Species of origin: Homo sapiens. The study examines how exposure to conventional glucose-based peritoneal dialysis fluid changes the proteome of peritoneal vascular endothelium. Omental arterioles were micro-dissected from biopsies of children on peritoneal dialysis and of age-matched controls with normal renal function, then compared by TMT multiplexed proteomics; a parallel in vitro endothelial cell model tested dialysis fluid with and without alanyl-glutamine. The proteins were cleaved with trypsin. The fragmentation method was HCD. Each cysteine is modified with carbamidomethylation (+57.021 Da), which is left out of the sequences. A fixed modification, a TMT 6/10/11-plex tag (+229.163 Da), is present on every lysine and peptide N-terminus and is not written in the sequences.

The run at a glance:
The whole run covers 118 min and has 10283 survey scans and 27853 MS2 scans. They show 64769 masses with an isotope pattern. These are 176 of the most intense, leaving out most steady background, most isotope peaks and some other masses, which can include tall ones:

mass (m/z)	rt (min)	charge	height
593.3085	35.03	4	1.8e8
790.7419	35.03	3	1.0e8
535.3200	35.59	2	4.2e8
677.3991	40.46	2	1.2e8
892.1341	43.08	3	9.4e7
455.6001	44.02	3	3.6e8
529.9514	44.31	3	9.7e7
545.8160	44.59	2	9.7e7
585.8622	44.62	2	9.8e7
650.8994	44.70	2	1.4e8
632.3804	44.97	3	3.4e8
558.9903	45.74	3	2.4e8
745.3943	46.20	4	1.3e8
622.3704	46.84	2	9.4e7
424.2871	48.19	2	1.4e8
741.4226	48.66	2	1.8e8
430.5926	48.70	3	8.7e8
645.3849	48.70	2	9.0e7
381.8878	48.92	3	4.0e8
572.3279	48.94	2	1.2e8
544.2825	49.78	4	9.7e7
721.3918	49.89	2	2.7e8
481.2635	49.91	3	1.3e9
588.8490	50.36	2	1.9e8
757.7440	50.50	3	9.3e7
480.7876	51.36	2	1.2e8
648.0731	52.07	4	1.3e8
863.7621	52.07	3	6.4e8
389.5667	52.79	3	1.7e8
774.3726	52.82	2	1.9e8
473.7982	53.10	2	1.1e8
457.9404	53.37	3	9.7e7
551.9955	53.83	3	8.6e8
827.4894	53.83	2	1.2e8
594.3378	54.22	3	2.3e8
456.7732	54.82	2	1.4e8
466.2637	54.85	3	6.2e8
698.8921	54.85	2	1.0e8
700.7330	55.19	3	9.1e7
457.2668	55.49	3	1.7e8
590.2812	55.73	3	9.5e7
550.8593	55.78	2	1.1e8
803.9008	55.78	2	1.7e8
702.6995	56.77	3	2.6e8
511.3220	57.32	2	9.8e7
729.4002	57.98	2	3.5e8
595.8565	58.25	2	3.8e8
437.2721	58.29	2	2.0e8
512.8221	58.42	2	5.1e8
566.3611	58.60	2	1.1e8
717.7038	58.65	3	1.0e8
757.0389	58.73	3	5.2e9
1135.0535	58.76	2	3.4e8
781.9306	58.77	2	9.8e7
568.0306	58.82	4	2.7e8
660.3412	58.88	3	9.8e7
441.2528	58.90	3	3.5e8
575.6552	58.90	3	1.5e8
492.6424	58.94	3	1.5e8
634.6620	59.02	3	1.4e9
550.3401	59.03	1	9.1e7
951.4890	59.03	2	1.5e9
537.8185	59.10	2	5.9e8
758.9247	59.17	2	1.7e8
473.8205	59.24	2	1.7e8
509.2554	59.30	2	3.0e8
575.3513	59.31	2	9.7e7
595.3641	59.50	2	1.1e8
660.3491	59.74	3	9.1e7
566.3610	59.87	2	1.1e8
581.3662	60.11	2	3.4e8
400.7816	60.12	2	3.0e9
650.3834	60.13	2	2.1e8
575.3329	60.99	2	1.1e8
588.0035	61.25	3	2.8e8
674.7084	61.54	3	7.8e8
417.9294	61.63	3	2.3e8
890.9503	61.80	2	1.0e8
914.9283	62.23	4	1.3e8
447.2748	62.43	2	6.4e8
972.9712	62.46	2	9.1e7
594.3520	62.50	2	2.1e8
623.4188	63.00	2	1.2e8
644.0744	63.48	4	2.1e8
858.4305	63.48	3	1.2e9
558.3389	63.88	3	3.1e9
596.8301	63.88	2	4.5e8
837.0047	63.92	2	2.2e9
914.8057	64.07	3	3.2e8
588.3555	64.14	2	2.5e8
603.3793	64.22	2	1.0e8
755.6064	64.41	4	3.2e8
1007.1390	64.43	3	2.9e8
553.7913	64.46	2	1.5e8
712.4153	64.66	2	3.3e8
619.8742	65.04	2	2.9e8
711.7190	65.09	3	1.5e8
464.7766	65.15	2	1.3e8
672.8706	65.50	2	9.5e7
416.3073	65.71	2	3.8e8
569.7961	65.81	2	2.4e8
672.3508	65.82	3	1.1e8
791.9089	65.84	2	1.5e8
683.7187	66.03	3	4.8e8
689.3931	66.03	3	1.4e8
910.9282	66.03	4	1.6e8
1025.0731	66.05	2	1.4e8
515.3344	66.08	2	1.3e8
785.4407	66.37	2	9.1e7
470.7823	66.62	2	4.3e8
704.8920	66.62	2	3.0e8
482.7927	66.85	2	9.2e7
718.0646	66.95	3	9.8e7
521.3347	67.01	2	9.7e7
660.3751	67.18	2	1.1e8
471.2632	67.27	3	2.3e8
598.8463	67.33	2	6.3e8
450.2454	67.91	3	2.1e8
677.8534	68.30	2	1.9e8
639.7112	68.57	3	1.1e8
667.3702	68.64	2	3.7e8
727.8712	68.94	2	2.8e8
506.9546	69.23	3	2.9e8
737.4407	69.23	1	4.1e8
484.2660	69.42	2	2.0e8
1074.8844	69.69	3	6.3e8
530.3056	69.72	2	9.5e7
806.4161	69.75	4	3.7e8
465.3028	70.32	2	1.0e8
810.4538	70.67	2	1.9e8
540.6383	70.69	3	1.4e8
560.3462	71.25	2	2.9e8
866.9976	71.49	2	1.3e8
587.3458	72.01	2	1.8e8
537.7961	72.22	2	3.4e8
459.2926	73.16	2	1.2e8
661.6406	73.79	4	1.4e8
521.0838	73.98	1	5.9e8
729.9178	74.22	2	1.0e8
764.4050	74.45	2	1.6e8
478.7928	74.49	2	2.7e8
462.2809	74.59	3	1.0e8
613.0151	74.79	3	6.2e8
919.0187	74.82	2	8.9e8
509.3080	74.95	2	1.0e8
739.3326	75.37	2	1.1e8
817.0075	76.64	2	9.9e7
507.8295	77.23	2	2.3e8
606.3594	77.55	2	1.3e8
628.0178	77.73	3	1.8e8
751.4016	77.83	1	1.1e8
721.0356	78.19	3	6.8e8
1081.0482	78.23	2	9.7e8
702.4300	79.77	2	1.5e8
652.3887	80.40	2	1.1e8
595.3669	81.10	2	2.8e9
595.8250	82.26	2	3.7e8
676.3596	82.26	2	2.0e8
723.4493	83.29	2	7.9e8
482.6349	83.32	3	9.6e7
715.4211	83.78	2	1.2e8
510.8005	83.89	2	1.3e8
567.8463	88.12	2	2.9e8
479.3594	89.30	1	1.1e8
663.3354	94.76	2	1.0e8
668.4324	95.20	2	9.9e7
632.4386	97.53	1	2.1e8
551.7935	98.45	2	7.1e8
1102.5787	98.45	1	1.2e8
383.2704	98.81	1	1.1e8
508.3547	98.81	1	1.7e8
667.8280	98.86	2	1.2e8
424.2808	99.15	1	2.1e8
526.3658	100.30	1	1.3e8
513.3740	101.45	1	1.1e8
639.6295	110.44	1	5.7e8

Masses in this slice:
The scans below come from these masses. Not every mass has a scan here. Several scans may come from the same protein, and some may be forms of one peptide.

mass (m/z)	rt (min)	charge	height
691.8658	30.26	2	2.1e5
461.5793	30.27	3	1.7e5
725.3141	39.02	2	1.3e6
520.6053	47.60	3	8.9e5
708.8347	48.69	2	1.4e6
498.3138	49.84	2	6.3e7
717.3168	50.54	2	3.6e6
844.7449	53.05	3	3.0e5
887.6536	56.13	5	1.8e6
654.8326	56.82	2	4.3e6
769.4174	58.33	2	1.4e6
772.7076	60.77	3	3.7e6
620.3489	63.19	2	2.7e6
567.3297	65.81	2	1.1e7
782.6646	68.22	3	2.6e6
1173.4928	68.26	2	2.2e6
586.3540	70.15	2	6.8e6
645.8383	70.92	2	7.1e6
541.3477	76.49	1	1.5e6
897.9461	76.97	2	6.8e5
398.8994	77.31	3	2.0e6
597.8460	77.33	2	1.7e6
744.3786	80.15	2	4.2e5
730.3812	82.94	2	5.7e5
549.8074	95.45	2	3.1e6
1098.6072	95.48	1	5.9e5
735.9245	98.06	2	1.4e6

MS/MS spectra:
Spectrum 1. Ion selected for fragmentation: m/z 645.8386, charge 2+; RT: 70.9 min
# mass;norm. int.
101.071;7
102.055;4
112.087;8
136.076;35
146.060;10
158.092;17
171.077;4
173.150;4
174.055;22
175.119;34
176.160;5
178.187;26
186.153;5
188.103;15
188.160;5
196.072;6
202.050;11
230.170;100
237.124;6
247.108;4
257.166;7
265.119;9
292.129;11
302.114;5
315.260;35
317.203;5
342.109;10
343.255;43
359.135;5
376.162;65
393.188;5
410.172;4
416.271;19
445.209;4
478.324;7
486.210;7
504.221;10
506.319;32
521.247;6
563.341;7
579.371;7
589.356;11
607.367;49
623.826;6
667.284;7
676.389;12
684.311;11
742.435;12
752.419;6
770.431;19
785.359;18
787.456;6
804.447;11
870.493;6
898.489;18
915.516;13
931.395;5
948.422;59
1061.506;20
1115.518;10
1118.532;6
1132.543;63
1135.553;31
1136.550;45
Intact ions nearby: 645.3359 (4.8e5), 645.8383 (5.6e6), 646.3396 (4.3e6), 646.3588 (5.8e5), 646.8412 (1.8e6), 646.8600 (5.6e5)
Best candidate: IYTYQW(+31.99)R
ID confidence: strong, 90%
Source protein: Nidogen-1 (NID1, P14543)
Peak identities:
| m/z | ion |
|---|---|
| 101.071 | immonium Q |
| 112.087 | immonium R-NH3 |
| 136.076 | immonium Y |
| 158.092 | y1-NH3 |
| 175.119 | y1 |
| 230.170 | cleaved tag |
| 237.124 | YT-CO internal |
| 247.108 | YT-H2O internal |
| 265.119 | YT internal |
| 292.129 | YQ internal |
| 315.260 | a1 |
| 343.255 | b1 |
| 376.162 | y2-NH3 |
| 393.188 | y2 |
| 478.324 | a2 |
| 504.221 | y3-NH3 |
| 506.319 | b2 |
| 521.247 | y3 |
| 579.371 | a3 |
| 589.356 | b3-H2O |
| 607.367 | b3 |
| 667.284 | y4-NH3 |
| 684.311 | y4 |
| 742.435 | a4 |
| 752.419 | b4-H2O |
| 770.431 | b4 |
| 785.359 | y5 |
| 870.493 | a5 |
| 898.489 | b5 |
| 931.395 | y6-NH3 |
| 948.422 | y6 |

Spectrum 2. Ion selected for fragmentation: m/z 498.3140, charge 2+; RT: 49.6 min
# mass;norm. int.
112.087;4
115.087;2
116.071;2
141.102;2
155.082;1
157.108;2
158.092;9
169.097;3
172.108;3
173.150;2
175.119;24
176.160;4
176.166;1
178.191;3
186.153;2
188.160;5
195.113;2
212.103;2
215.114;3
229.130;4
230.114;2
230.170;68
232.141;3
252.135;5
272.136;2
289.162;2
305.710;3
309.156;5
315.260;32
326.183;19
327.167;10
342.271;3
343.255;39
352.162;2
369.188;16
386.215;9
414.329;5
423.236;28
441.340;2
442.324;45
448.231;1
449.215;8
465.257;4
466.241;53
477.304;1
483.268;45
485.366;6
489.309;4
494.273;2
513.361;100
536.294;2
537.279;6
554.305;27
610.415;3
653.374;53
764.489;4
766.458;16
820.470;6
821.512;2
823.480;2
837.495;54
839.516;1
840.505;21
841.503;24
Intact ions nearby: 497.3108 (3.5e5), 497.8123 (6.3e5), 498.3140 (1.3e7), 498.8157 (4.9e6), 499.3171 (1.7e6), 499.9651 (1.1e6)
Best candidate: IVAPPGGR
ID confidence: very strong, 99%
Source protein: Dihydropyrimidinase-related protein 2 (DPYSL2, Q16555) (or a close relative)
Peak identities:
| m/z | ion |
|---|---|
| 112.087 | immonium R-NH3 |
| 141.102 | AP-CO internal |
| 155.082 | PG internal |
| 157.108 | y1-H2O |
| 158.092 | y1-NH3 |
| 169.097 | AP internal |
| 175.119 | y1 |
| 195.113 | PP internal |
| 212.103 | PGG internal |
| 215.114 | y2-NH3 |
| 230.170 | cleaved tag |
| 232.141 | y2 |
| 252.135 | PPG internal |
| 272.136 | y3-NH3 |
| 289.162 | y3 |
| 309.156 | PPGG internal |
| 315.260 | a1 |
| 343.255 | b1 |
| 369.188 | y4-NH3 |
| 386.215 | y4 |
| 414.329 | a2 |
| 442.324 | b2 |
| 466.241 | y5-NH3 |
| 483.268 | y5 |
| 485.366 | a3 |
| 489.309 | p-H2O++ |
| 513.361 | b3 |
| 537.279 | y6-NH3 |
| 554.305 | y6 |
| 610.415 | b4 |
| 653.374 | y7 |
| 764.489 | b6 |
| 821.512 | b7 |

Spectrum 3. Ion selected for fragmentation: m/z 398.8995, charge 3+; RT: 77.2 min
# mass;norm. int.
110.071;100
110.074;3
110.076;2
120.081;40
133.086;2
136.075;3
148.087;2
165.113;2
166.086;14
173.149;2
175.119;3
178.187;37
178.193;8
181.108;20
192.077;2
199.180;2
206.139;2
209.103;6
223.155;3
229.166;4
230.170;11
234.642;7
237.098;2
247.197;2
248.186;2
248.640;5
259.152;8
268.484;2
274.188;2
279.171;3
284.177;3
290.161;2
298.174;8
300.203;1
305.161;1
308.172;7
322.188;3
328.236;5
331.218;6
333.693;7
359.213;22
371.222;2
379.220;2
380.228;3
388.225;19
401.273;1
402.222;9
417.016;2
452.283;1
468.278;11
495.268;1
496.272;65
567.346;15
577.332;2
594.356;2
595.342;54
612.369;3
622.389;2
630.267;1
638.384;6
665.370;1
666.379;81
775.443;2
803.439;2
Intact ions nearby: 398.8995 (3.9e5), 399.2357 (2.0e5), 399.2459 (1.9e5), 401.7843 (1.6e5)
Best candidate: EHVAHLLF
ID confidence: very strong, 99%
Source protein: Alpha-1-acid glycoprotein 2 (ORM2, P19652)
Peak identities:
| m/z | ion |
|---|---|
| 110.071 | immonium H |
| 120.081 | immonium F |
| 166.086 | y1 |
| 181.108 | AH-CO internal |
| 209.103 | AH internal |
| 230.170 | cleaved tag |
| 248.640 | b2++ |
| 279.171 | y2 |
| 298.174 | b3++ |
| 308.172 | HVA internal |
| 322.188 | AHL internal |
| 331.218 | a1 |
| 333.693 | b4++ |
| 359.213 | b1 |
| 402.222 | b5++ |
| 468.278 | a2 |
| 496.272 | b2 |
| 567.346 | a3 |
| 577.332 | b3-H2O |
| 595.342 | b3 |
| 638.384 | a4 |
| 666.379 | b4 |
| 775.443 | a5 |
| 803.439 | b5 |

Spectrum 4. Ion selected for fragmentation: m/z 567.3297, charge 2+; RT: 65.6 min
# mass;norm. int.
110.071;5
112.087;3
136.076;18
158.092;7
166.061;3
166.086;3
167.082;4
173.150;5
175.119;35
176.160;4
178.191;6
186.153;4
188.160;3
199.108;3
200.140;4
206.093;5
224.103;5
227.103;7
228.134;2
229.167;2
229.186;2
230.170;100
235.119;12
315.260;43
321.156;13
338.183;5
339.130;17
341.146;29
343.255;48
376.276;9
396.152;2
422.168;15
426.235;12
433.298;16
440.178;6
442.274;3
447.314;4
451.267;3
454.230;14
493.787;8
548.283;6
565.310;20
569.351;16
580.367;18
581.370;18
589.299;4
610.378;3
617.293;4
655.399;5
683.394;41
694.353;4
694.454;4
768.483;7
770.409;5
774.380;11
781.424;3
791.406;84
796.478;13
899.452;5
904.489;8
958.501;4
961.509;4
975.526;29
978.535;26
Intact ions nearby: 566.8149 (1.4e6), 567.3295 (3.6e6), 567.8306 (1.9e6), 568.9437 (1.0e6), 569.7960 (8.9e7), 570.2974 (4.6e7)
Best candidate: IPENIYR
ID confidence: very strong, 99%
Source protein: Leucine-rich PPR motif-containing protein, mitochondrial (LRPPRC, P42704)
Peak identities:
| m/z | ion |
|---|---|
| 112.087 | immonium R-NH3 |
| 136.076 | immonium Y |
| 158.092 | y1-NH3 |
| 175.119 | y1 |
| 199.108 | PE-CO internal |
| 200.140 | NI-CO internal |
| 227.103 | PE internal |
| 228.134 | NI internal |
| 230.170 | cleaved tag |
| 315.260 | a1 |
| 321.156 | y2-NH3 |
| 338.183 | y2 |
| 341.146 | PEN internal |
| 343.255 | b1 |
| 451.267 | y3 |
| 454.230 | PENI internal |
| 548.283 | y4-NH3 |
| 565.310 | y4 |
| 569.351 | b3 |
| 617.293 | PENIY internal |
| 655.399 | a4 |
| 683.394 | b4 |
| 694.353 | y5 |
| 768.483 | a5 |
| 774.380 | y6-NH3 |
| 791.406 | y6 |
| 796.478 | b5 |

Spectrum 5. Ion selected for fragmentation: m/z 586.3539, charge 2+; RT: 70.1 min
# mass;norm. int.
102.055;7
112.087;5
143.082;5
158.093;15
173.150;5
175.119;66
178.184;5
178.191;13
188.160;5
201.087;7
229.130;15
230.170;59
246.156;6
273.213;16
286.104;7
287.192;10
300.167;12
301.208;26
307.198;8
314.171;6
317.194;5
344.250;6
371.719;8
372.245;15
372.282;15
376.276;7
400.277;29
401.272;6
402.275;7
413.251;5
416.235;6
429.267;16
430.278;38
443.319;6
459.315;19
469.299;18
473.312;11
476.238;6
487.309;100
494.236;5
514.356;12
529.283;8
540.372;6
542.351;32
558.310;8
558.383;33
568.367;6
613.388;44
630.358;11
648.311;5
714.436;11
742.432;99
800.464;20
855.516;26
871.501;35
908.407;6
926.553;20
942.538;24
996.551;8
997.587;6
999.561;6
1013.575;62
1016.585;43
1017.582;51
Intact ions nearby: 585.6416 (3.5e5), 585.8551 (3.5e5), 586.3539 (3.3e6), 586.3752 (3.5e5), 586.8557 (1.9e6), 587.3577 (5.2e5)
Best candidate: AAGLAELAAR
ID confidence: very strong, 99%
Source protein: COP9 signalosome complex subunit 1 (GPS1, Q13098)
Peak identities:
| m/z | ion |
|---|---|
| 102.055 | immonium E |
| 112.087 | immonium R-NH3 |
| 143.082 | AA internal |
| 158.093 | y1-NH3 |
| 175.119 | y1 |
| 201.087 | AE internal |
| 229.130 | y2-NH3 |
| 230.170 | cleaved tag |
| 246.156 | y2 |
| 273.213 | a1 |
| 300.167 | y3-NH3 |
| 301.208 | b1 |
| 314.171 | LAE internal |
| 317.194 | y3 |
| 344.250 | a2 |
| 372.245 | b2 |
| 401.272 | a3 |
| 413.251 | y4-NH3 |
| 429.267 | b3 |
| 430.278 | y4 |
| 514.356 | a4 |
| 542.351 | b4 |
| 613.388 | b5 |
| 630.358 | y6 |
| 714.436 | a6 |
| 742.432 | b6 |
| 800.464 | y8 |
| 855.516 | b7 |
| 871.501 | y9 |
| 926.553 | b8 |
| 997.587 | b9 |

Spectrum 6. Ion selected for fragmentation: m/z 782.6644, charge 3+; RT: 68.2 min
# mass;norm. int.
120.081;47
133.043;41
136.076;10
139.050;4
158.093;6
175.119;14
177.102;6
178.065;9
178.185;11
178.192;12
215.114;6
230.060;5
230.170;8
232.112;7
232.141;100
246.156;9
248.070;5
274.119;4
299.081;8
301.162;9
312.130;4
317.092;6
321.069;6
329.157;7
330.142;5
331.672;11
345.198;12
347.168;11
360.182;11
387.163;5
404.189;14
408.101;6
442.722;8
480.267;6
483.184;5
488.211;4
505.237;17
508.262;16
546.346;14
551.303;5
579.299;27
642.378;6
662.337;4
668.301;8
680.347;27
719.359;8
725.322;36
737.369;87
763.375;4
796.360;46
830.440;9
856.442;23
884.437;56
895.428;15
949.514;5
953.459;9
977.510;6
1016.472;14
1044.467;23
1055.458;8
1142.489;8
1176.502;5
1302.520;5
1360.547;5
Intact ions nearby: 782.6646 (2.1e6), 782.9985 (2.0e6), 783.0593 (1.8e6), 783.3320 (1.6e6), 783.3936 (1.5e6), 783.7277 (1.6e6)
Best candidate: DYATGFCCSCVAGYTGN(+0.98)GR
ID confidence: very strong, 99%
Source protein: Nidogen-1 (NID1, P14543)
Peak identities:
| m/z | ion |
|---|---|
| 120.081 | immonium F |
| 133.043 | immonium C(cam) |
| 136.076 | immonium Y |
| 158.093 | y1-NH3 |
| 175.119 | y1 |
| 215.114 | y2-NH3 |
| 230.060 | CS-H2O internal |
| 230.170 | cleaved tag |
| 232.141 | y2 |
| 248.070 | CS internal |
| 321.069 | CC internal |
| 329.157 | y3-H2O |
| 330.142 | y3-NH3 |
| 345.198 | b1 |
| 347.168 | y3 |
| 387.163 | y4-NH3 |
| 404.189 | y4 |
| 408.101 | CCS internal |
| 480.267 | a2 |
| 488.211 | y5-NH3 |
| 505.237 | y5 |
| 508.262 | b2 |
| 551.303 | a3 |
| 579.299 | b3 |
| 662.337 | b4-H2O |
| 668.301 | y6 |
| 680.347 | b4 |
| 719.359 | b5-H2O |
| 725.322 | y7 |
| 737.369 | b5 |
| 796.360 | y8 |
| 856.442 | a6 |
| 884.437 | b6 |
| 895.428 | y9 |
| 1016.472 | a7 |
| 1044.467 | b7 |
| 1055.458 | y10 |
| 1142.489 | y11 |
| 1302.520 | y12 |

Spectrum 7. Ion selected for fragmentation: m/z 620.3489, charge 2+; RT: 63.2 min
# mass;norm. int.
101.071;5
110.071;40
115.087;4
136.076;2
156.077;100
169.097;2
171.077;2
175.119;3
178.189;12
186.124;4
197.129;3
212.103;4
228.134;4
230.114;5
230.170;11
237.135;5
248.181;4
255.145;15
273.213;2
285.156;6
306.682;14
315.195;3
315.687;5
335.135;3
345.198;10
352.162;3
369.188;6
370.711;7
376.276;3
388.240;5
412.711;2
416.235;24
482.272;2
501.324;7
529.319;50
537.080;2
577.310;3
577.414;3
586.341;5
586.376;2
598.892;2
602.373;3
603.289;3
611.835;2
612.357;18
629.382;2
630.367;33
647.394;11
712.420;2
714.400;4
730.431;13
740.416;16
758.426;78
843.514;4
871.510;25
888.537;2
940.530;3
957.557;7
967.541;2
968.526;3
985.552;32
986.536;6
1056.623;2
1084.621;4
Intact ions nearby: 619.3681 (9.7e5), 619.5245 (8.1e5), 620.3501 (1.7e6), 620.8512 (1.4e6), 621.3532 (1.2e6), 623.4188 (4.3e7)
Best candidate: DALTQINVH
ID confidence: very strong, 99%
Source protein: Plasma membrane calcium-transporting ATPase 4 (ATP2B4, P23634)
Peak identities:
| m/z | ion |
|---|---|
| 101.071 | immonium Q |
| 110.071 | immonium H |
| 156.077 | y1 |
| 212.103 | TQ-H2O internal |
| 228.134 | IN internal |
| 230.114 | TQ internal |
| 230.170 | cleaved tag |
| 237.135 | y2-H2O |
| 255.145 | y2 |
| 345.198 | b1 |
| 352.162 | y3-NH3 |
| 369.188 | y3 |
| 388.240 | a2 |
| 416.235 | b2 |
| 482.272 | y4 |
| 501.324 | a3 |
| 529.319 | b3 |
| 602.373 | a4 |
| 611.835 | p-NH3++ |
| 612.357 | b4-H2O |
| 630.367 | b4 |
| 730.431 | a5 |
| 740.416 | b5-H2O |
| 758.426 | b5 |
| 843.514 | a6 |
| 871.510 | b6 |
| 957.557 | a7 |
| 967.541 | b7-H2O |
| 968.526 | b7-NH3 |
| 985.552 | b7 |
| 1056.623 | a8 |
| 1084.621 | b8 |

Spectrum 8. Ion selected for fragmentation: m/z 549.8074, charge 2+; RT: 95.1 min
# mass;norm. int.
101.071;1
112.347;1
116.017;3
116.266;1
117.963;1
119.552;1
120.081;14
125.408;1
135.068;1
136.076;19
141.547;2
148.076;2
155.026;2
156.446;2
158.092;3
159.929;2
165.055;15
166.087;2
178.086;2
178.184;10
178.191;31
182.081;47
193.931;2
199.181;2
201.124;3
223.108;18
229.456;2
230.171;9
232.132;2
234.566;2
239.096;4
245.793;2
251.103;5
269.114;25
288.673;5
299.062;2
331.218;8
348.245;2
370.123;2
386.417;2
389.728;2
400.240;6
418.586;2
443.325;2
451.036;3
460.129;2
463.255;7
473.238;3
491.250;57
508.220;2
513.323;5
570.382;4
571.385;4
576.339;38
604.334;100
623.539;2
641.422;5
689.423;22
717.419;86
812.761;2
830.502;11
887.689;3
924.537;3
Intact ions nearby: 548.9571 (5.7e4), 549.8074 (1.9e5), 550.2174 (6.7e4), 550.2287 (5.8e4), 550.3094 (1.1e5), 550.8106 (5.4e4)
Best candidate: TCLLISY
ID confidence: very strong, 98%
Source protein: Ras-related C3 botulinum toxin substrate 1 (RAC1, P63000) (or a close relative)
Peak identities:
| m/z | ion |
|---|---|
| 136.076 | immonium Y |
| 182.081 | y1 |
| 201.124 | IS internal |
| 230.171 | cleaved tag |
| 251.103 | y2-H2O |
| 269.114 | y2 |
| 331.218 | b1 |
| 463.255 | a2 |
| 473.238 | b2-H2O |
| 491.250 | b2 |
| 576.339 | a3 |
| 604.334 | b3 |
| 689.423 | a4 |
| 717.419 | b4 |
| 830.502 | b5 |

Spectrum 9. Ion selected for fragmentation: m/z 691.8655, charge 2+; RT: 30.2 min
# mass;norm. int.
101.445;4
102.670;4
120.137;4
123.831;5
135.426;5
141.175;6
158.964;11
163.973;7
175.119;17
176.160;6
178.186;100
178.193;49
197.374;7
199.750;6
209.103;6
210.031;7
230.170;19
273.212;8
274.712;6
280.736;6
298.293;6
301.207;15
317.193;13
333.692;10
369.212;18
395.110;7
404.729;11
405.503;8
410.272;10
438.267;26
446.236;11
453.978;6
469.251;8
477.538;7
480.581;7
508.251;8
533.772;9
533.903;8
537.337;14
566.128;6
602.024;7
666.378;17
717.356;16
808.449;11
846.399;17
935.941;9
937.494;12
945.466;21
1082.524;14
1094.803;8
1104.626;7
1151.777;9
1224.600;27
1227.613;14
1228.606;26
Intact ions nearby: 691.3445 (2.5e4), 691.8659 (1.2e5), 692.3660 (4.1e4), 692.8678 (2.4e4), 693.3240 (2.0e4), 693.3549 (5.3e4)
Best candidate: AHVEAAEEAAR
ID confidence: very strong, 99%
Source protein: E3 ubiquitin-protein ligase TRIM56 (TRIM56, Q9BRZ2)
Peak identities:
| m/z | ion |
|---|---|
| 175.119 | y1 |
| 230.170 | cleaved tag |
| 273.212 | a1 |
| 301.207 | b1 |
| 317.193 | y3 |
| 369.212 | b5++ |
| 404.729 | b6++ |
| 410.272 | a2 |
| 438.267 | b2 |
| 446.236 | y4 |
| 469.251 | b7++ |
| 533.772 | b8++ |
| 537.337 | b3 |
| 666.378 | b4 |
| 717.356 | y7 |
| 808.449 | b6 |
| 846.399 | y8 |
| 937.494 | b7 |
| 945.466 | y9 |
| 1082.524 | y10 |

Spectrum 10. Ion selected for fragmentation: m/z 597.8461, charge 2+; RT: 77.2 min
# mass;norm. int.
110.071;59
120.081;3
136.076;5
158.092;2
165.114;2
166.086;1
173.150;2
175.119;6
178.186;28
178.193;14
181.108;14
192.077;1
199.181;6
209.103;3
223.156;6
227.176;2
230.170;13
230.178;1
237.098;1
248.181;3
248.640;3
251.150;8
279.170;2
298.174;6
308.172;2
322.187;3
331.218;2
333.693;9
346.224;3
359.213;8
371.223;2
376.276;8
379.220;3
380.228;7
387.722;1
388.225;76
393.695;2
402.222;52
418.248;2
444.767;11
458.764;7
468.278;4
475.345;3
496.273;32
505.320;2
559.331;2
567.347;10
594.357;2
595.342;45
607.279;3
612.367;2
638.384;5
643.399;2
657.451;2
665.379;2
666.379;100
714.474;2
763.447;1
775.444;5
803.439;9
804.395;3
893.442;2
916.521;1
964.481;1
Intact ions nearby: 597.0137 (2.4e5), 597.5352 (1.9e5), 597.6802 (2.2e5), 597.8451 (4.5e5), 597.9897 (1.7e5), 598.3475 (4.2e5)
The same neutral mass as scan 3, in a different charge state and at about the same time. Recurring here: that scan's b2, b3, b4, b4++, b5, b5++, y1 and y2.
Best candidate: EHVAHLLF
ID confidence: very strong, 99%
Source protein: Alpha-1-acid glycoprotein 2 (ORM2, P19652)
Peak identities:
| m/z | ion |
|---|---|
| 110.071 | immonium H |
| 120.081 | immonium F |
| 166.086 | y1 |
| 181.108 | AH-CO internal |
| 199.181 | LL-CO internal |
| 209.103 | AH internal |
| 223.156 | HL-CO internal |
| 227.176 | LL internal |
| 230.170 | cleaved tag |
| 251.150 | HL internal |
| 279.170 | y2 |
| 308.172 | HVA internal |
| 322.187 | AHL internal |
| 331.218 | a1 |
| 333.693 | b4++ |
| 359.213 | b1 |
| 402.222 | b5++ |
| 458.764 | b6++ |
| 468.278 | a2 |
| 496.273 | b2 |
| 567.347 | a3 |
| 595.342 | b3 |
| 638.384 | a4 |
| 666.379 | b4 |
| 775.444 | a5 |
| 803.439 | b5 |
| 916.521 | b6 |

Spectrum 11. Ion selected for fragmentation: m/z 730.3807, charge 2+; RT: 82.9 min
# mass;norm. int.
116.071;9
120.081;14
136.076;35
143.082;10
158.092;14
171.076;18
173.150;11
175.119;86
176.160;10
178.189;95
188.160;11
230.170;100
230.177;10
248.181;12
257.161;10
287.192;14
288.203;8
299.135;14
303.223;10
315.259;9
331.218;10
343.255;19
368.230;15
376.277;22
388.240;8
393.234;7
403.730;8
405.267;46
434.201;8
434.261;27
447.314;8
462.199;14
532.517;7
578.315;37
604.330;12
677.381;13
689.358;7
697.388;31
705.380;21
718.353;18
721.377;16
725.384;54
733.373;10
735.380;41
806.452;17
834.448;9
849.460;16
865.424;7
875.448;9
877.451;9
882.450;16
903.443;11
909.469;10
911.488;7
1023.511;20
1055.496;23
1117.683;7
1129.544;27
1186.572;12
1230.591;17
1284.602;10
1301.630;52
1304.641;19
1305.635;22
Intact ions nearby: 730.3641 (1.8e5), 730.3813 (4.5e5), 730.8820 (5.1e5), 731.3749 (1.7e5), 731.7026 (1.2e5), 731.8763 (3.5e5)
Best candidate: TGW(+3.99)FPSNYVR
ID confidence: strong, 90%
Source protein: Rho guanine nucleotide exchange factor 6 (ARHGEF6, Q15052) (or a close relative)
Peak identities:
| m/z | ion |
|---|---|
| 120.081 | immonium F |
| 136.076 | immonium Y |
| 158.092 | y1-NH3 |
| 175.119 | y1 |
| 230.170 | cleaved tag |
| 257.161 | y2-NH3 |
| 299.135 | PSN internal |
| 303.223 | a1 |
| 331.218 | b1 |
| 388.240 | b2 |
| 462.199 | PSNY internal |
| 578.315 | b3 |
| 697.388 | a4 |
| 718.353 | y6-NH3 |
| 721.377 | p-H2O++ |
| 725.384 | b4 |
| 735.380 | y6 |
| 865.424 | y7-NH3 |
| 882.450 | y7 |
| 909.469 | b6 |
| 1023.511 | b7 |
| 1055.496 | y8-NH3 |
| 1129.544 | y9 |
| 1186.572 | b8 |

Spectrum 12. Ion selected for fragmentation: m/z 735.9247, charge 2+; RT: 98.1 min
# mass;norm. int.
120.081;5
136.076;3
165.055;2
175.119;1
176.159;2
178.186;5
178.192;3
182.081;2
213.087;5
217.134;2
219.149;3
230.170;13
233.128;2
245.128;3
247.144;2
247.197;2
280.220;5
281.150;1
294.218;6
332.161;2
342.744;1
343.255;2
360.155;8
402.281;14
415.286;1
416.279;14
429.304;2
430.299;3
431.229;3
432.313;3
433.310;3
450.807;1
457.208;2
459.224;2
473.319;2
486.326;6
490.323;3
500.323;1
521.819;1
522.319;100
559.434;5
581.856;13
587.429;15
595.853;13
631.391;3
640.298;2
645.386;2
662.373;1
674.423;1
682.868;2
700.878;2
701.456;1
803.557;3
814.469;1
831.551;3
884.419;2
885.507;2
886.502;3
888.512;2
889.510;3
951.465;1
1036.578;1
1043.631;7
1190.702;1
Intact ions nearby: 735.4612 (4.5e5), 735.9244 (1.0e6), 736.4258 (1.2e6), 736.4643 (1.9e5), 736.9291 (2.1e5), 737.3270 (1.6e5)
Best candidate: KPFPDFVY
ID confidence: strong, 95%
Source protein: Dihydropyrimidinase-related protein 2 (DPYSL2, Q16555)
Peak identities:
| m/z | ion |
|---|---|
| 120.081 | immonium F |
| 136.076 | immonium Y |
| 182.081 | y1 |
| 213.087 | PD internal |
| 217.134 | PF-CO internal |
| 219.149 | FV-CO internal |
| 230.170 | cleaved tag |
| 245.128 | PF internal |
| 247.144 | FV internal |
| 281.150 | y2 |
| 360.155 | FPD internal |
| 457.208 | PFPD internal |
| 459.224 | PDFV internal |
| 522.319 | b5++ |
| 559.434 | a1 |
| 587.429 | b1 |
| 595.853 | b6++ |
| 640.298 | y5 |
| 645.386 | b7++ |
| 803.557 | a3 |
| 831.551 | b3 |
| 884.419 | y7 |
| 1043.631 | b5 |
| 1190.702 | b6 |

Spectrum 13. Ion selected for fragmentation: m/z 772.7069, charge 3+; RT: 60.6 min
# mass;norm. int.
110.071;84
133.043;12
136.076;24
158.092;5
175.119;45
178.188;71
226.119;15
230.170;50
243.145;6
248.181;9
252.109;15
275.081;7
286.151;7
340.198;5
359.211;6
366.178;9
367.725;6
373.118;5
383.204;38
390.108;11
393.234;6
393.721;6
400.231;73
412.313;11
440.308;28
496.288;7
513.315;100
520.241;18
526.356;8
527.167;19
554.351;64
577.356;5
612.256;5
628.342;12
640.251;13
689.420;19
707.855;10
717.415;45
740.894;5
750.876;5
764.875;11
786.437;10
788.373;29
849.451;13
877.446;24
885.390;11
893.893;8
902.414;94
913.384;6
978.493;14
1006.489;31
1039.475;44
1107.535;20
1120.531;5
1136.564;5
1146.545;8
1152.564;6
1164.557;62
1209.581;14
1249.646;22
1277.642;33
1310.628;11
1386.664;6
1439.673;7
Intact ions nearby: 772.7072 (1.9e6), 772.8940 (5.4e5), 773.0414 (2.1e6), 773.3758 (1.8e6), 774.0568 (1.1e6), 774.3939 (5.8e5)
Best candidate: PINYCETGLHNCDIPQR
ID confidence: very strong, 99%
Source protein: Nidogen-1 (NID1, P14543)
Peak identities:
| m/z | ion |
|---|---|
| 110.071 | immonium H |
| 133.043 | immonium C(cam) |
| 136.076 | immonium Y |
| 158.092 | y1-NH3 |
| 175.119 | y1 |
| 226.119 | PQ internal |
| 230.170 | cleaved tag |
| 252.109 | HN internal |
| 275.081 | NC internal |
| 286.151 | y2-NH3 |
| 383.204 | y3-NH3 |
| 390.108 | NCD internal |
| 400.231 | y3 |
| 412.313 | a2 |
| 440.308 | b2 |
| 496.288 | y4-NH3 |
| 513.315 | y4 |
| 520.241 | y8++ |
| 526.356 | a3 |
| 527.167 | HNCD internal |
| 554.351 | b3 |
| 628.342 | y5 |
| 689.420 | a4 |
| 707.855 | b10++ |
| 717.415 | b4 |
| 764.875 | b11++ |
| 788.373 | y6 |
| 849.451 | a5 |
| 877.446 | b5 |
| 885.390 | y7-NH3 |
| 893.893 | b13-NH3++ |
| 902.414 | y7 |
| 978.493 | a6 |
| 1006.489 | b6 |
| 1039.475 | y8 |
| 1107.535 | b7 |
| 1136.564 | a8 |
| 1146.545 | b8-H2O |
| 1152.564 | y9 |
| 1164.557 | b8 |
| 1209.581 | y10 |
| 1249.646 | a9 |
| 1277.642 | b9 |
| 1310.628 | y11 |
| 1439.673 | y12 |

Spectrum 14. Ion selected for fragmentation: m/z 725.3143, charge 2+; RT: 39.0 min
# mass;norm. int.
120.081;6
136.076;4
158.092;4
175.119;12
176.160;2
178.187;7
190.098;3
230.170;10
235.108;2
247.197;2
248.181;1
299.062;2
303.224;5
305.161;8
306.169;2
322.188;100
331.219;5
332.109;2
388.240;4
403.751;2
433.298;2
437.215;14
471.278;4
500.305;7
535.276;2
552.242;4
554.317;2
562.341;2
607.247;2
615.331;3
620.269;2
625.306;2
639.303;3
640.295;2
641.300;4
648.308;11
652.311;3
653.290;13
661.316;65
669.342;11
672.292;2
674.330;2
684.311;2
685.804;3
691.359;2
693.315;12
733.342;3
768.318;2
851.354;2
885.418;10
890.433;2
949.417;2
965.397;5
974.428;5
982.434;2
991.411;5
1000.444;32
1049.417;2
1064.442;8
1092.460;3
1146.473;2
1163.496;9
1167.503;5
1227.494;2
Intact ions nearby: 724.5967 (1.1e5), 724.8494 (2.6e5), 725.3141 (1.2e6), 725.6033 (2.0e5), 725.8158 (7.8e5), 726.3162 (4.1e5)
Best candidate: TGM(+15.99)M(+15.99)DTDDFR
ID confidence: very strong, 99%
Source protein: Isoform 2 of Alpha-actinin-1 (ACTN1, P12814-2) (or a close relative)
Peak identities:
| m/z | ion |
|---|---|
| 120.081 | immonium F |
| 158.092 | y1-NH3 |
| 175.119 | y1 |
| 230.170 | cleaved tag |
| 303.224 | a1 |
| 305.161 | y2-NH3 |
| 322.188 | y2 |
| 331.219 | b1 |
| 332.109 | DTD internal |
| 388.240 | b2 |
| 437.215 | y3 |
| 471.278 | b3-CH4SO |
| 535.276 | b3 |
| 552.242 | y4 |
| 653.290 | y5 |
| 693.315 | p-CH4SO++ |
| 733.342 | b5-CH4SO |
| 768.318 | y6 |
| 851.354 | y7-CH4SO |
| 949.417 | b7-CH4SO |
| 1064.442 | b8-CH4SO |

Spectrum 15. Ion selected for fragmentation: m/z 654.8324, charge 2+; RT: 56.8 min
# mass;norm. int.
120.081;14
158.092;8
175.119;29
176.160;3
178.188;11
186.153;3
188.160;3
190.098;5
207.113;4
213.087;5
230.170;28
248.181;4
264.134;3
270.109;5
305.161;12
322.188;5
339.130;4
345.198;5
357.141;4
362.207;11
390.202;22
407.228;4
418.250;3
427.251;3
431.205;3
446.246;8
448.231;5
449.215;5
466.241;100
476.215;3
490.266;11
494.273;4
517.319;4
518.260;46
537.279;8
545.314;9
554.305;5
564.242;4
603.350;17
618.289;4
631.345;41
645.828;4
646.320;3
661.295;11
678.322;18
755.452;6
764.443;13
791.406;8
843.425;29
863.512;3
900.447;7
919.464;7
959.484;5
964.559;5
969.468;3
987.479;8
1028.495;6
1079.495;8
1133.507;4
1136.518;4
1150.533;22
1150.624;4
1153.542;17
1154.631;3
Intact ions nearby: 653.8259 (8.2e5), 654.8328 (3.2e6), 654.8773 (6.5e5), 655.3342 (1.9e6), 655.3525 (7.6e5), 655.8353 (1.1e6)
Best candidate: CQLPDGSFR
ID confidence: very strong, 99%
Source protein: U5 small nuclear ribonucleoprotein 200 kDa helicase (SNRNP200, O75643)
Peak identities:
| m/z | ion |
|---|---|
| 120.081 | immonium F |
| 158.092 | y1-NH3 |
| 175.119 | y1 |
| 213.087 | PD internal |
| 230.170 | cleaved tag |
| 270.109 | PDG internal |
| 305.161 | y2-NH3 |
| 322.188 | y2 |
| 357.141 | PDGS internal |
| 362.207 | a1 |
| 390.202 | b1 |
| 448.231 | y4-H2O |
| 449.215 | y4-NH3 |
| 466.241 | y4 |
| 490.266 | a2 |
| 518.260 | b2 |
| 564.242 | y5-NH3 |
| 603.350 | a3 |
| 631.345 | b3 |
| 645.828 | p-H2O++ |
| 646.320 | p-NH3++ |
| 661.295 | y6-NH3 |
| 678.322 | y6 |
| 791.406 | y7 |
| 843.425 | b5 |
| 900.447 | b6 |
| 919.464 | y8 |
| 959.484 | a7 |
| 969.468 | b7-H2O |
| 987.479 | b7 |

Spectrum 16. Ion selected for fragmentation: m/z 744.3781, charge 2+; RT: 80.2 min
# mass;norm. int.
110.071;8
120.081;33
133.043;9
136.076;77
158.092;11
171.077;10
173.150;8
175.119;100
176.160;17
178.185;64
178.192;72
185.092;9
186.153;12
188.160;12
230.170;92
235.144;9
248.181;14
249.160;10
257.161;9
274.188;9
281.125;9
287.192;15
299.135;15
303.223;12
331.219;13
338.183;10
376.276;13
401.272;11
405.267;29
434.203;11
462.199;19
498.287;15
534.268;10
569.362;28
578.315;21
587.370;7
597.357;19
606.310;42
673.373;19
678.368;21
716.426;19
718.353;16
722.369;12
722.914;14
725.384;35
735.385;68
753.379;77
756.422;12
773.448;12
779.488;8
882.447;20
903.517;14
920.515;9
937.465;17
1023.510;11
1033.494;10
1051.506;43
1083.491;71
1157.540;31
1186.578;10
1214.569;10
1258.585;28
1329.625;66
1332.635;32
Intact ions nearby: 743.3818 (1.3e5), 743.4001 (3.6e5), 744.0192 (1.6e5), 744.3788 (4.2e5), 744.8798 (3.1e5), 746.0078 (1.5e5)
Relative to scan 11, this peptide measures about 27.99 Da heavier. The peaks in common include scan 11's b1, y1, y6 and y7. Shifted by that mass: that scan's b3 to 606.310, b4 to 753.379, b6 to 937.465, b7 to 1051.506, b8 to 1214.569.
Best candidate: TGW(+31.99)FPSNYVR
ID confidence: strong, 90%
Source protein: Rho guanine nucleotide exchange factor 6 (ARHGEF6, Q15052) (or a close relative)
Peak identities:
| m/z | ion |
|---|---|
| 120.081 | immonium F |
| 136.076 | immonium Y |
| 158.092 | y1-NH3 |
| 175.119 | y1 |
| 185.092 | PS internal |
| 230.170 | cleaved tag |
| 257.161 | y2-NH3 |
| 274.188 | y2 |
| 281.125 | PSN-H2O internal |
| 299.135 | PSN internal |
| 303.223 | a1 |
| 331.219 | b1 |
| 462.199 | PSNY internal |
| 534.268 | y4-NH3 |
| 578.315 | a3 |
| 606.310 | b3 |
| 718.353 | y6-NH3 |
| 725.384 | a4 |
| 735.385 | y6 |
| 753.379 | b4 |
| 882.447 | y7 |
| 937.465 | b6 |
| 1023.510 | a7 |
| 1033.494 | b7-H2O |
| 1051.506 | b7 |
| 1083.491 | y8-NH3 |
| 1157.540 | y9 |
| 1186.578 | a8 |
| 1214.569 | b8 |

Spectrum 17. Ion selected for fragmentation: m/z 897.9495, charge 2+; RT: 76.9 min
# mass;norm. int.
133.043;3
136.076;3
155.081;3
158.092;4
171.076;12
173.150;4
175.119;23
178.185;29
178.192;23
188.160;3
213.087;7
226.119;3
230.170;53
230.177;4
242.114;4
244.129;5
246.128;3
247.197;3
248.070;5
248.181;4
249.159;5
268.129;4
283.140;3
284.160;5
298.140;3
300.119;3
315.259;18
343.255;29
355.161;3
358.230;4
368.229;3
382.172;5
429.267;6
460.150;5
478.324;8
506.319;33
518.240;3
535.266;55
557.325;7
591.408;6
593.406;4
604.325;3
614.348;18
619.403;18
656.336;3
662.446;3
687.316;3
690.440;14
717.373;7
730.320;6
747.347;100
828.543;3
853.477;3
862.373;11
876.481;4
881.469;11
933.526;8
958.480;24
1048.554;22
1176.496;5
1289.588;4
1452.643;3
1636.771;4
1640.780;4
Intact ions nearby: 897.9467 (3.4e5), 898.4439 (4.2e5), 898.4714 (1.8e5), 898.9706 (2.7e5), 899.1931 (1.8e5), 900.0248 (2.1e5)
Best candidate: LYLAQDDPDSCLR
ID confidence: very strong, 99%
Source protein: Tetratricopeptide repeat protein 21B (TTC21B, Q7Z4L5)
Peak identities:
| m/z | ion |
|---|---|
| 133.043 | immonium C(cam) |
| 136.076 | immonium Y |
| 158.092 | y1-NH3 |
| 175.119 | y1 |
| 213.087 | DP internal |
| 230.170 | cleaved tag |
| 248.070 | SC internal |
| 300.119 | PDS internal |
| 315.259 | a1 |
| 343.255 | b1 |
| 460.150 | PDSC internal |
| 478.324 | a2 |
| 506.319 | b2 |
| 518.240 | y4-NH3 |
| 535.266 | y4 |
| 591.408 | a3 |
| 619.403 | b3 |
| 662.446 | a4 |
| 690.440 | b4 |
| 730.320 | y6-NH3 |
| 747.347 | y6 |
| 862.373 | y7 |
| 933.526 | b6 |
| 1048.554 | b7 |
| 1176.496 | y10 |
| 1289.588 | y11 |
| 1452.643 | y12 |

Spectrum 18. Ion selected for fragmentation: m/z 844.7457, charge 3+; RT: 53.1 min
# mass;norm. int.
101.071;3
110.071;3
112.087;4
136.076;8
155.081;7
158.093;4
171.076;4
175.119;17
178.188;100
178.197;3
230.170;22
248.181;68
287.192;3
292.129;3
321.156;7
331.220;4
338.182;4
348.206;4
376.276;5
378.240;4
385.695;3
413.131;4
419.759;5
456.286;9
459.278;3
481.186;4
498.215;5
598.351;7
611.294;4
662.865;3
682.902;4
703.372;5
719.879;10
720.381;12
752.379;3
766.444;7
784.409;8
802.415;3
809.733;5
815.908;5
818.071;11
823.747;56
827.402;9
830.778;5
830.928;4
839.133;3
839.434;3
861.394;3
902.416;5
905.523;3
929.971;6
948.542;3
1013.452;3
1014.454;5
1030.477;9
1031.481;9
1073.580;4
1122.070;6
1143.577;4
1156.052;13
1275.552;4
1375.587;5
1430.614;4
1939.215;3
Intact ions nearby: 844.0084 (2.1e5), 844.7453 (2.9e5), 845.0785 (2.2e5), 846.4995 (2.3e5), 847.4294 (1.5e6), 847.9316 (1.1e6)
Best candidate: TQRPAM(+15.99)VQTEDQYQLCYR
ID confidence: very strong, 99%
Source protein: Receptor-type tyrosine-protein phosphatase F (PTPRF, P10586)
Peak identities:
| m/z | ion |
|---|---|
| 101.071 | immonium Q |
| 112.087 | immonium R-NH3 |
| 136.076 | immonium Y |
| 158.093 | y1-NH3 |
| 175.119 | y1 |
| 230.170 | cleaved tag |
| 321.156 | y2-NH3 |
| 331.220 | b1 |
| 338.182 | y2 |
| 348.206 | b4-NH3++ |
| 459.278 | b2 |
| 481.186 | y3-NH3 |
| 498.215 | y3 |
| 598.351 | b3-NH3 |
| 611.294 | y4 |
| 766.444 | b5-NH3 |
| 815.908 | b12++ |
| 902.416 | y6 |
| 1013.452 | y7-NH3 |
| 1030.477 | y7 |
| 1031.481 | y7 isotope |
| 1375.587 | y10 |

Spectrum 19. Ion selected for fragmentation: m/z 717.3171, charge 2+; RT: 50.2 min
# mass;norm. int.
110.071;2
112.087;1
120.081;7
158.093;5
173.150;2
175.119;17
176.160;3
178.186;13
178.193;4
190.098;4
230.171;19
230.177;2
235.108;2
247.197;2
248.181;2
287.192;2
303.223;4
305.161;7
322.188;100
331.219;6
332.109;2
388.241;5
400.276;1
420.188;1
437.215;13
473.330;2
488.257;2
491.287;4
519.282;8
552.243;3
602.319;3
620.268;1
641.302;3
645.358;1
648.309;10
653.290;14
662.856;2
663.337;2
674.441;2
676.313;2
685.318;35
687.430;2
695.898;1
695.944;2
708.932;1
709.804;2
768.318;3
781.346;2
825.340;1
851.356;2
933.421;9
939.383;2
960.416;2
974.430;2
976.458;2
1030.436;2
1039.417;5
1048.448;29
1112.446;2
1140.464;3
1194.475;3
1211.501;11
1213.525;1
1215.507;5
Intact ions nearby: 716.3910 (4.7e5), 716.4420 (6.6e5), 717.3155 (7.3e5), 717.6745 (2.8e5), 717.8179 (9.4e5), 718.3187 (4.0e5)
Relative to scan 14, the neutral mass is about 15.99 Da lighter. Recurring here: that scan's b1, b2, y1, y2, y3, y4, y5 and y6. Shifted by that mass: scan 14's b3 to 519.282.
Best candidate: TGMM(+15.99)DTDDFR
ID confidence: strong, 95%
Source protein: Isoform 2 of Alpha-actinin-1 (ACTN1, P12814-2) (or a close relative)
Peak identities:
| m/z | ion |
|---|---|
| 112.087 | immonium R-NH3 |
| 120.081 | immonium F |
| 158.093 | y1-NH3 |
| 175.119 | y1 |
| 230.171 | cleaved tag |
| 303.223 | a1 |
| 305.161 | y2-NH3 |
| 322.188 | y2 |
| 331.219 | b1 |
| 332.109 | DTD internal |
| 388.241 | b2 |
| 420.188 | y3-NH3 |
| 437.215 | y3 |
| 491.287 | a3 |
| 519.282 | b3 |
| 552.243 | y4 |
| 602.319 | b4-CH4SO |
| 648.309 | b4-H2O |
| 653.290 | y5 |
| 685.318 | p-CH4SO++ |
| 768.318 | y6 |
| 781.346 | b5 |
| 851.356 | y7-CH4SO |
| 933.421 | b7-CH4SO |
| 1039.417 | y9-CH4SO |
| 1048.448 | b8-CH4SO |
| 1112.446 | b8 |

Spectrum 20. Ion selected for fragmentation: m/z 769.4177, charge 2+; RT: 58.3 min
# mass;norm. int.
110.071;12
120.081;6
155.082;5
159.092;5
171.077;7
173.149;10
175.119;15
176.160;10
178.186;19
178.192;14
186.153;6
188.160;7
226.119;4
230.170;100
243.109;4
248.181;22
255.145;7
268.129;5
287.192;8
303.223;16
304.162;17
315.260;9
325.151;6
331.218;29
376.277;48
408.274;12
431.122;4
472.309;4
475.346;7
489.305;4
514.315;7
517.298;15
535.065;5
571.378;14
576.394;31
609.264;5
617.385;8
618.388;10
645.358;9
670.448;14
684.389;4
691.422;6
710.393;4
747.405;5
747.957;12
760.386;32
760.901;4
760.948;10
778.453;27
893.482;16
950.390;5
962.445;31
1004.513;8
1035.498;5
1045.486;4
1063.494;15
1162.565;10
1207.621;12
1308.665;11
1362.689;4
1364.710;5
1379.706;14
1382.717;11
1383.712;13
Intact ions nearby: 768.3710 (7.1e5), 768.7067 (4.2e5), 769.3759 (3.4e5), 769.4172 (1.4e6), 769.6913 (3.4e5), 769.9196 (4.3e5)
Best candidate: TWQDSDTVK
ID confidence: very strong, 99%
Source protein: Torsin-1A-interacting protein 2 (TOR1AIP2, Q8NFQ8)
Peak identities:
| m/z | ion |
|---|---|
| 159.092 | immonium W |
| 230.170 | cleaved tag |
| 303.223 | a1 |
| 331.218 | b1 |
| 376.277 | y1 |
| 475.346 | y2 |
| 489.305 | a2 |
| 517.298 | b2 |
| 576.394 | y3 |
| 645.358 | b3 |
| 691.422 | y4 |
| 760.386 | b4 |
| 760.901 | p-NH3++ |
| 778.453 | y5 |
| 893.482 | y6 |
| 962.445 | b6 |
| 1004.513 | y7-NH3 |
| 1035.498 | a7 |
| 1045.486 | b7-H2O |
| 1063.494 | b7 |
| 1162.565 | b8 |
| 1207.621 | y8 |

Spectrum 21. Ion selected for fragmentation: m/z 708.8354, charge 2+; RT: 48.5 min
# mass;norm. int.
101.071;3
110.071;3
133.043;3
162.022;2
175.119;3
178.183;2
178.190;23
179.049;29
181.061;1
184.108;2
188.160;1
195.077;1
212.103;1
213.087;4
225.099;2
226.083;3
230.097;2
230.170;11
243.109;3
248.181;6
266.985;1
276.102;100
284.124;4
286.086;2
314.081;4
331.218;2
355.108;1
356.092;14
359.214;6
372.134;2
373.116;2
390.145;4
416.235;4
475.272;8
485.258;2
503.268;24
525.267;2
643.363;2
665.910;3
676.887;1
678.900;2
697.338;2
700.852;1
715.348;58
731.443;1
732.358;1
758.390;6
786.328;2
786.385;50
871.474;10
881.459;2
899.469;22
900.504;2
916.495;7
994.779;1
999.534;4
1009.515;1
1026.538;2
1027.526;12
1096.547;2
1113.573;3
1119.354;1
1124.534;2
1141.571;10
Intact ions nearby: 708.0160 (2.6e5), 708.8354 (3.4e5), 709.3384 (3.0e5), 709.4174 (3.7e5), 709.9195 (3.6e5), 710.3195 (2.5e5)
Best candidate: EGSPDALQNPC
ID confidence: very strong, 99%
Source protein: Nidogen-1 (NID1, P14543)
Peak identities:
| m/z | ion |
|---|---|
| 101.071 | immonium Q |
| 133.043 | immonium C(cam) |
| 179.049 | y1 |
| 184.108 | NP-CO internal |
| 212.103 | NP internal |
| 213.087 | PD internal |
| 230.170 | cleaved tag |
| 243.109 | QN internal |
| 276.102 | y2 |
| 284.124 | PDA internal |
| 331.218 | a1 |
| 359.214 | b1 |
| 372.134 | y3-H2O |
| 373.116 | y3-NH3 |
| 390.145 | y3 |
| 416.235 | b2 |
| 475.272 | a3 |
| 485.258 | b3-H2O |
| 503.268 | b3 |
| 525.267 | PDALQ internal |
| 697.338 | b5-H2O |
| 715.348 | b5 |
| 758.390 | a6 |
| 786.385 | b6 |
| 871.474 | a7 |
| 881.459 | b7-H2O |
| 899.469 | b7 |
| 999.534 | a8 |
| 1009.515 | b8-H2O |
| 1027.526 | b8 |
| 1113.573 | a9 |
| 1124.534 | b9-NH3 |
| 1141.571 | b9 |

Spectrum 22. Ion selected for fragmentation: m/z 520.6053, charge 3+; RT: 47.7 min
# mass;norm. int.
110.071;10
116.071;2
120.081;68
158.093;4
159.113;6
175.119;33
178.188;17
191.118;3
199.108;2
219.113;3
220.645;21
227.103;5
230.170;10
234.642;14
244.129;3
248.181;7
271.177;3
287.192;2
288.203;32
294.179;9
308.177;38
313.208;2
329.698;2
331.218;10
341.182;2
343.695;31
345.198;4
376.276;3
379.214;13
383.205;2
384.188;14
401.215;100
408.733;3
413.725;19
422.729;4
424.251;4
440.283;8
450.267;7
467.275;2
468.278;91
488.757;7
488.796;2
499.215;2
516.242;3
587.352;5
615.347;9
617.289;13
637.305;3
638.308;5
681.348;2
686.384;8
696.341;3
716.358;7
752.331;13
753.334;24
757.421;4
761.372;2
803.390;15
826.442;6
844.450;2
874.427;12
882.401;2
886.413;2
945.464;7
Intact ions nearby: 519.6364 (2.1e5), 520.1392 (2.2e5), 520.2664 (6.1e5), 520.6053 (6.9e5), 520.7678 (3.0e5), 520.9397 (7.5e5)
Best candidate: THFAASVTDPER
ID confidence: very strong, 99%
Source protein: Acyl-CoA synthetase short-chain family member 3, mitochondrial (ACSS3, Q9H6R3)
Peak identities:
| m/z | ion |
|---|---|
| 110.071 | immonium H |
| 120.081 | immonium F |
| 158.093 | y1-NH3 |
| 175.119 | y1 |
| 191.118 | FA-CO internal |
| 199.108 | PE-CO internal |
| 219.113 | FA internal |
| 227.103 | PE internal |
| 230.170 | cleaved tag |
| 234.642 | b2++ |
| 308.177 | b3++ |
| 331.218 | b1 |
| 343.695 | b4++ |
| 379.214 | b5++ |
| 383.205 | y3-H2O |
| 384.188 | y3-NH3 |
| 401.215 | y3 |
| 413.725 | b6-H2O++ |
| 422.729 | b6++ |
| 440.283 | a2 |
| 450.267 | b2-H2O |
| 468.278 | b2 |
| 499.215 | y4-NH3 |
| 516.242 | y4 |
| 587.352 | a3 |
| 615.347 | b3 |
| 617.289 | y5 |
| 686.384 | b4 |
| 716.358 | y6 |
| 757.421 | b5 |
| 803.390 | y7 |
| 826.442 | b6-H2O |
| 844.450 | b6 |
| 874.427 | y8 |
| 945.464 | y9 |

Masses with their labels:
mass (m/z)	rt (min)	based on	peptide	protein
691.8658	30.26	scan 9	AHVEAAEEAAR	TRIM56
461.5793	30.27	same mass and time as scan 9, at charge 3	AHVEAAEEAAR	TRIM56
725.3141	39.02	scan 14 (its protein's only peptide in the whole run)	TGM(+15.99)M(+15.99)DTDDFR	ACTN1 (or a close relative) (rests on one peptide)
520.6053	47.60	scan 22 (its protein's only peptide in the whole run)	THFAASVTDPER	ACSS3 (rests on one peptide)
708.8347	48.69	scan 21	EGSPDALQNPC	NID1
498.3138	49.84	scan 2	IVAPPGGR	DPYSL2 (or a close relative)
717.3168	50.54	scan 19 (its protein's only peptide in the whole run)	TGMM(+15.99)DTDDFR	ACTN1 (or a close relative) (rests on one peptide)
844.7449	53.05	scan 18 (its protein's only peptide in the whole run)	TQRPAM(+15.99)VQTEDQYQLCYR	PTPRF (rests on one peptide)
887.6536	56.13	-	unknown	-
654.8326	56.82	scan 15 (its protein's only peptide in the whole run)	CQLPDGSFR	SNRNP200 (rests on one peptide)
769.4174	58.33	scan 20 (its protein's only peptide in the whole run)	TWQDSDTVK	TOR1AIP2 (rests on one peptide)
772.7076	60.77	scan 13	PINYCETGLHNCDIPQR	NID1
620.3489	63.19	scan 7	DALTQINVH	ATP2B4
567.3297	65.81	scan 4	IPENIYR	LRPPRC
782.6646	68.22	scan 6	DYATGFCCSCVAGYTGN(+0.98)GR	NID1
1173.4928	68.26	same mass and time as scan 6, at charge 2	DYATGFCCSCVAGYTGN(+0.98)GR	NID1
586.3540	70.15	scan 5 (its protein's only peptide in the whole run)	AAGLAELAAR	GPS1 (rests on one peptide)
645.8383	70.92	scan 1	IYTYQW(+31.99)R	NID1
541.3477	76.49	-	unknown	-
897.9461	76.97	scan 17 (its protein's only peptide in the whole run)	LYLAQDDPDSCLR	TTC21B (rests on one peptide)
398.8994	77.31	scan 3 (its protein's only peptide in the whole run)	EHVAHLLF	ORM2 (rests on one peptide)
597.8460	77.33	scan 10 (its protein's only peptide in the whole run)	EHVAHLLF	ORM2 (rests on one peptide)
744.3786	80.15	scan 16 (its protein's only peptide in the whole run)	TGW(+31.99)FPSNYVR	ARHGEF6 (or a close relative) (rests on one peptide)
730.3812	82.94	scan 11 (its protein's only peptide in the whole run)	TGW(+3.99)FPSNYVR	ARHGEF6 (or a close relative) (rests on one peptide)
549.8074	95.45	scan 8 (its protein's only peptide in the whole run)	TCLLISY	RAC1 (or a close relative) (rests on one peptide)
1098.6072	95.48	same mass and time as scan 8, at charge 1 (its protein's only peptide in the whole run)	TCLLISY	RAC1 (or a close relative) (rests on one peptide)
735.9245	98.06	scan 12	KPFPDFVY	DPYSL2

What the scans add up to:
- Scans 1, 6, 13 and 21: 4 peptides of Nidogen-1 (NID1, P14543). These scans cover residues 405-423, 604-610, 662-672 and 758-774 of its 1247 residues.
- Scans 2 and 12: 2 peptides of Dihydropyrimidinase-related protein 2 (DPYSL2, Q16555). These scans cover residues 472-479 and 558-565 of its 572 residues. 1 of the peptides could also come from a close relative.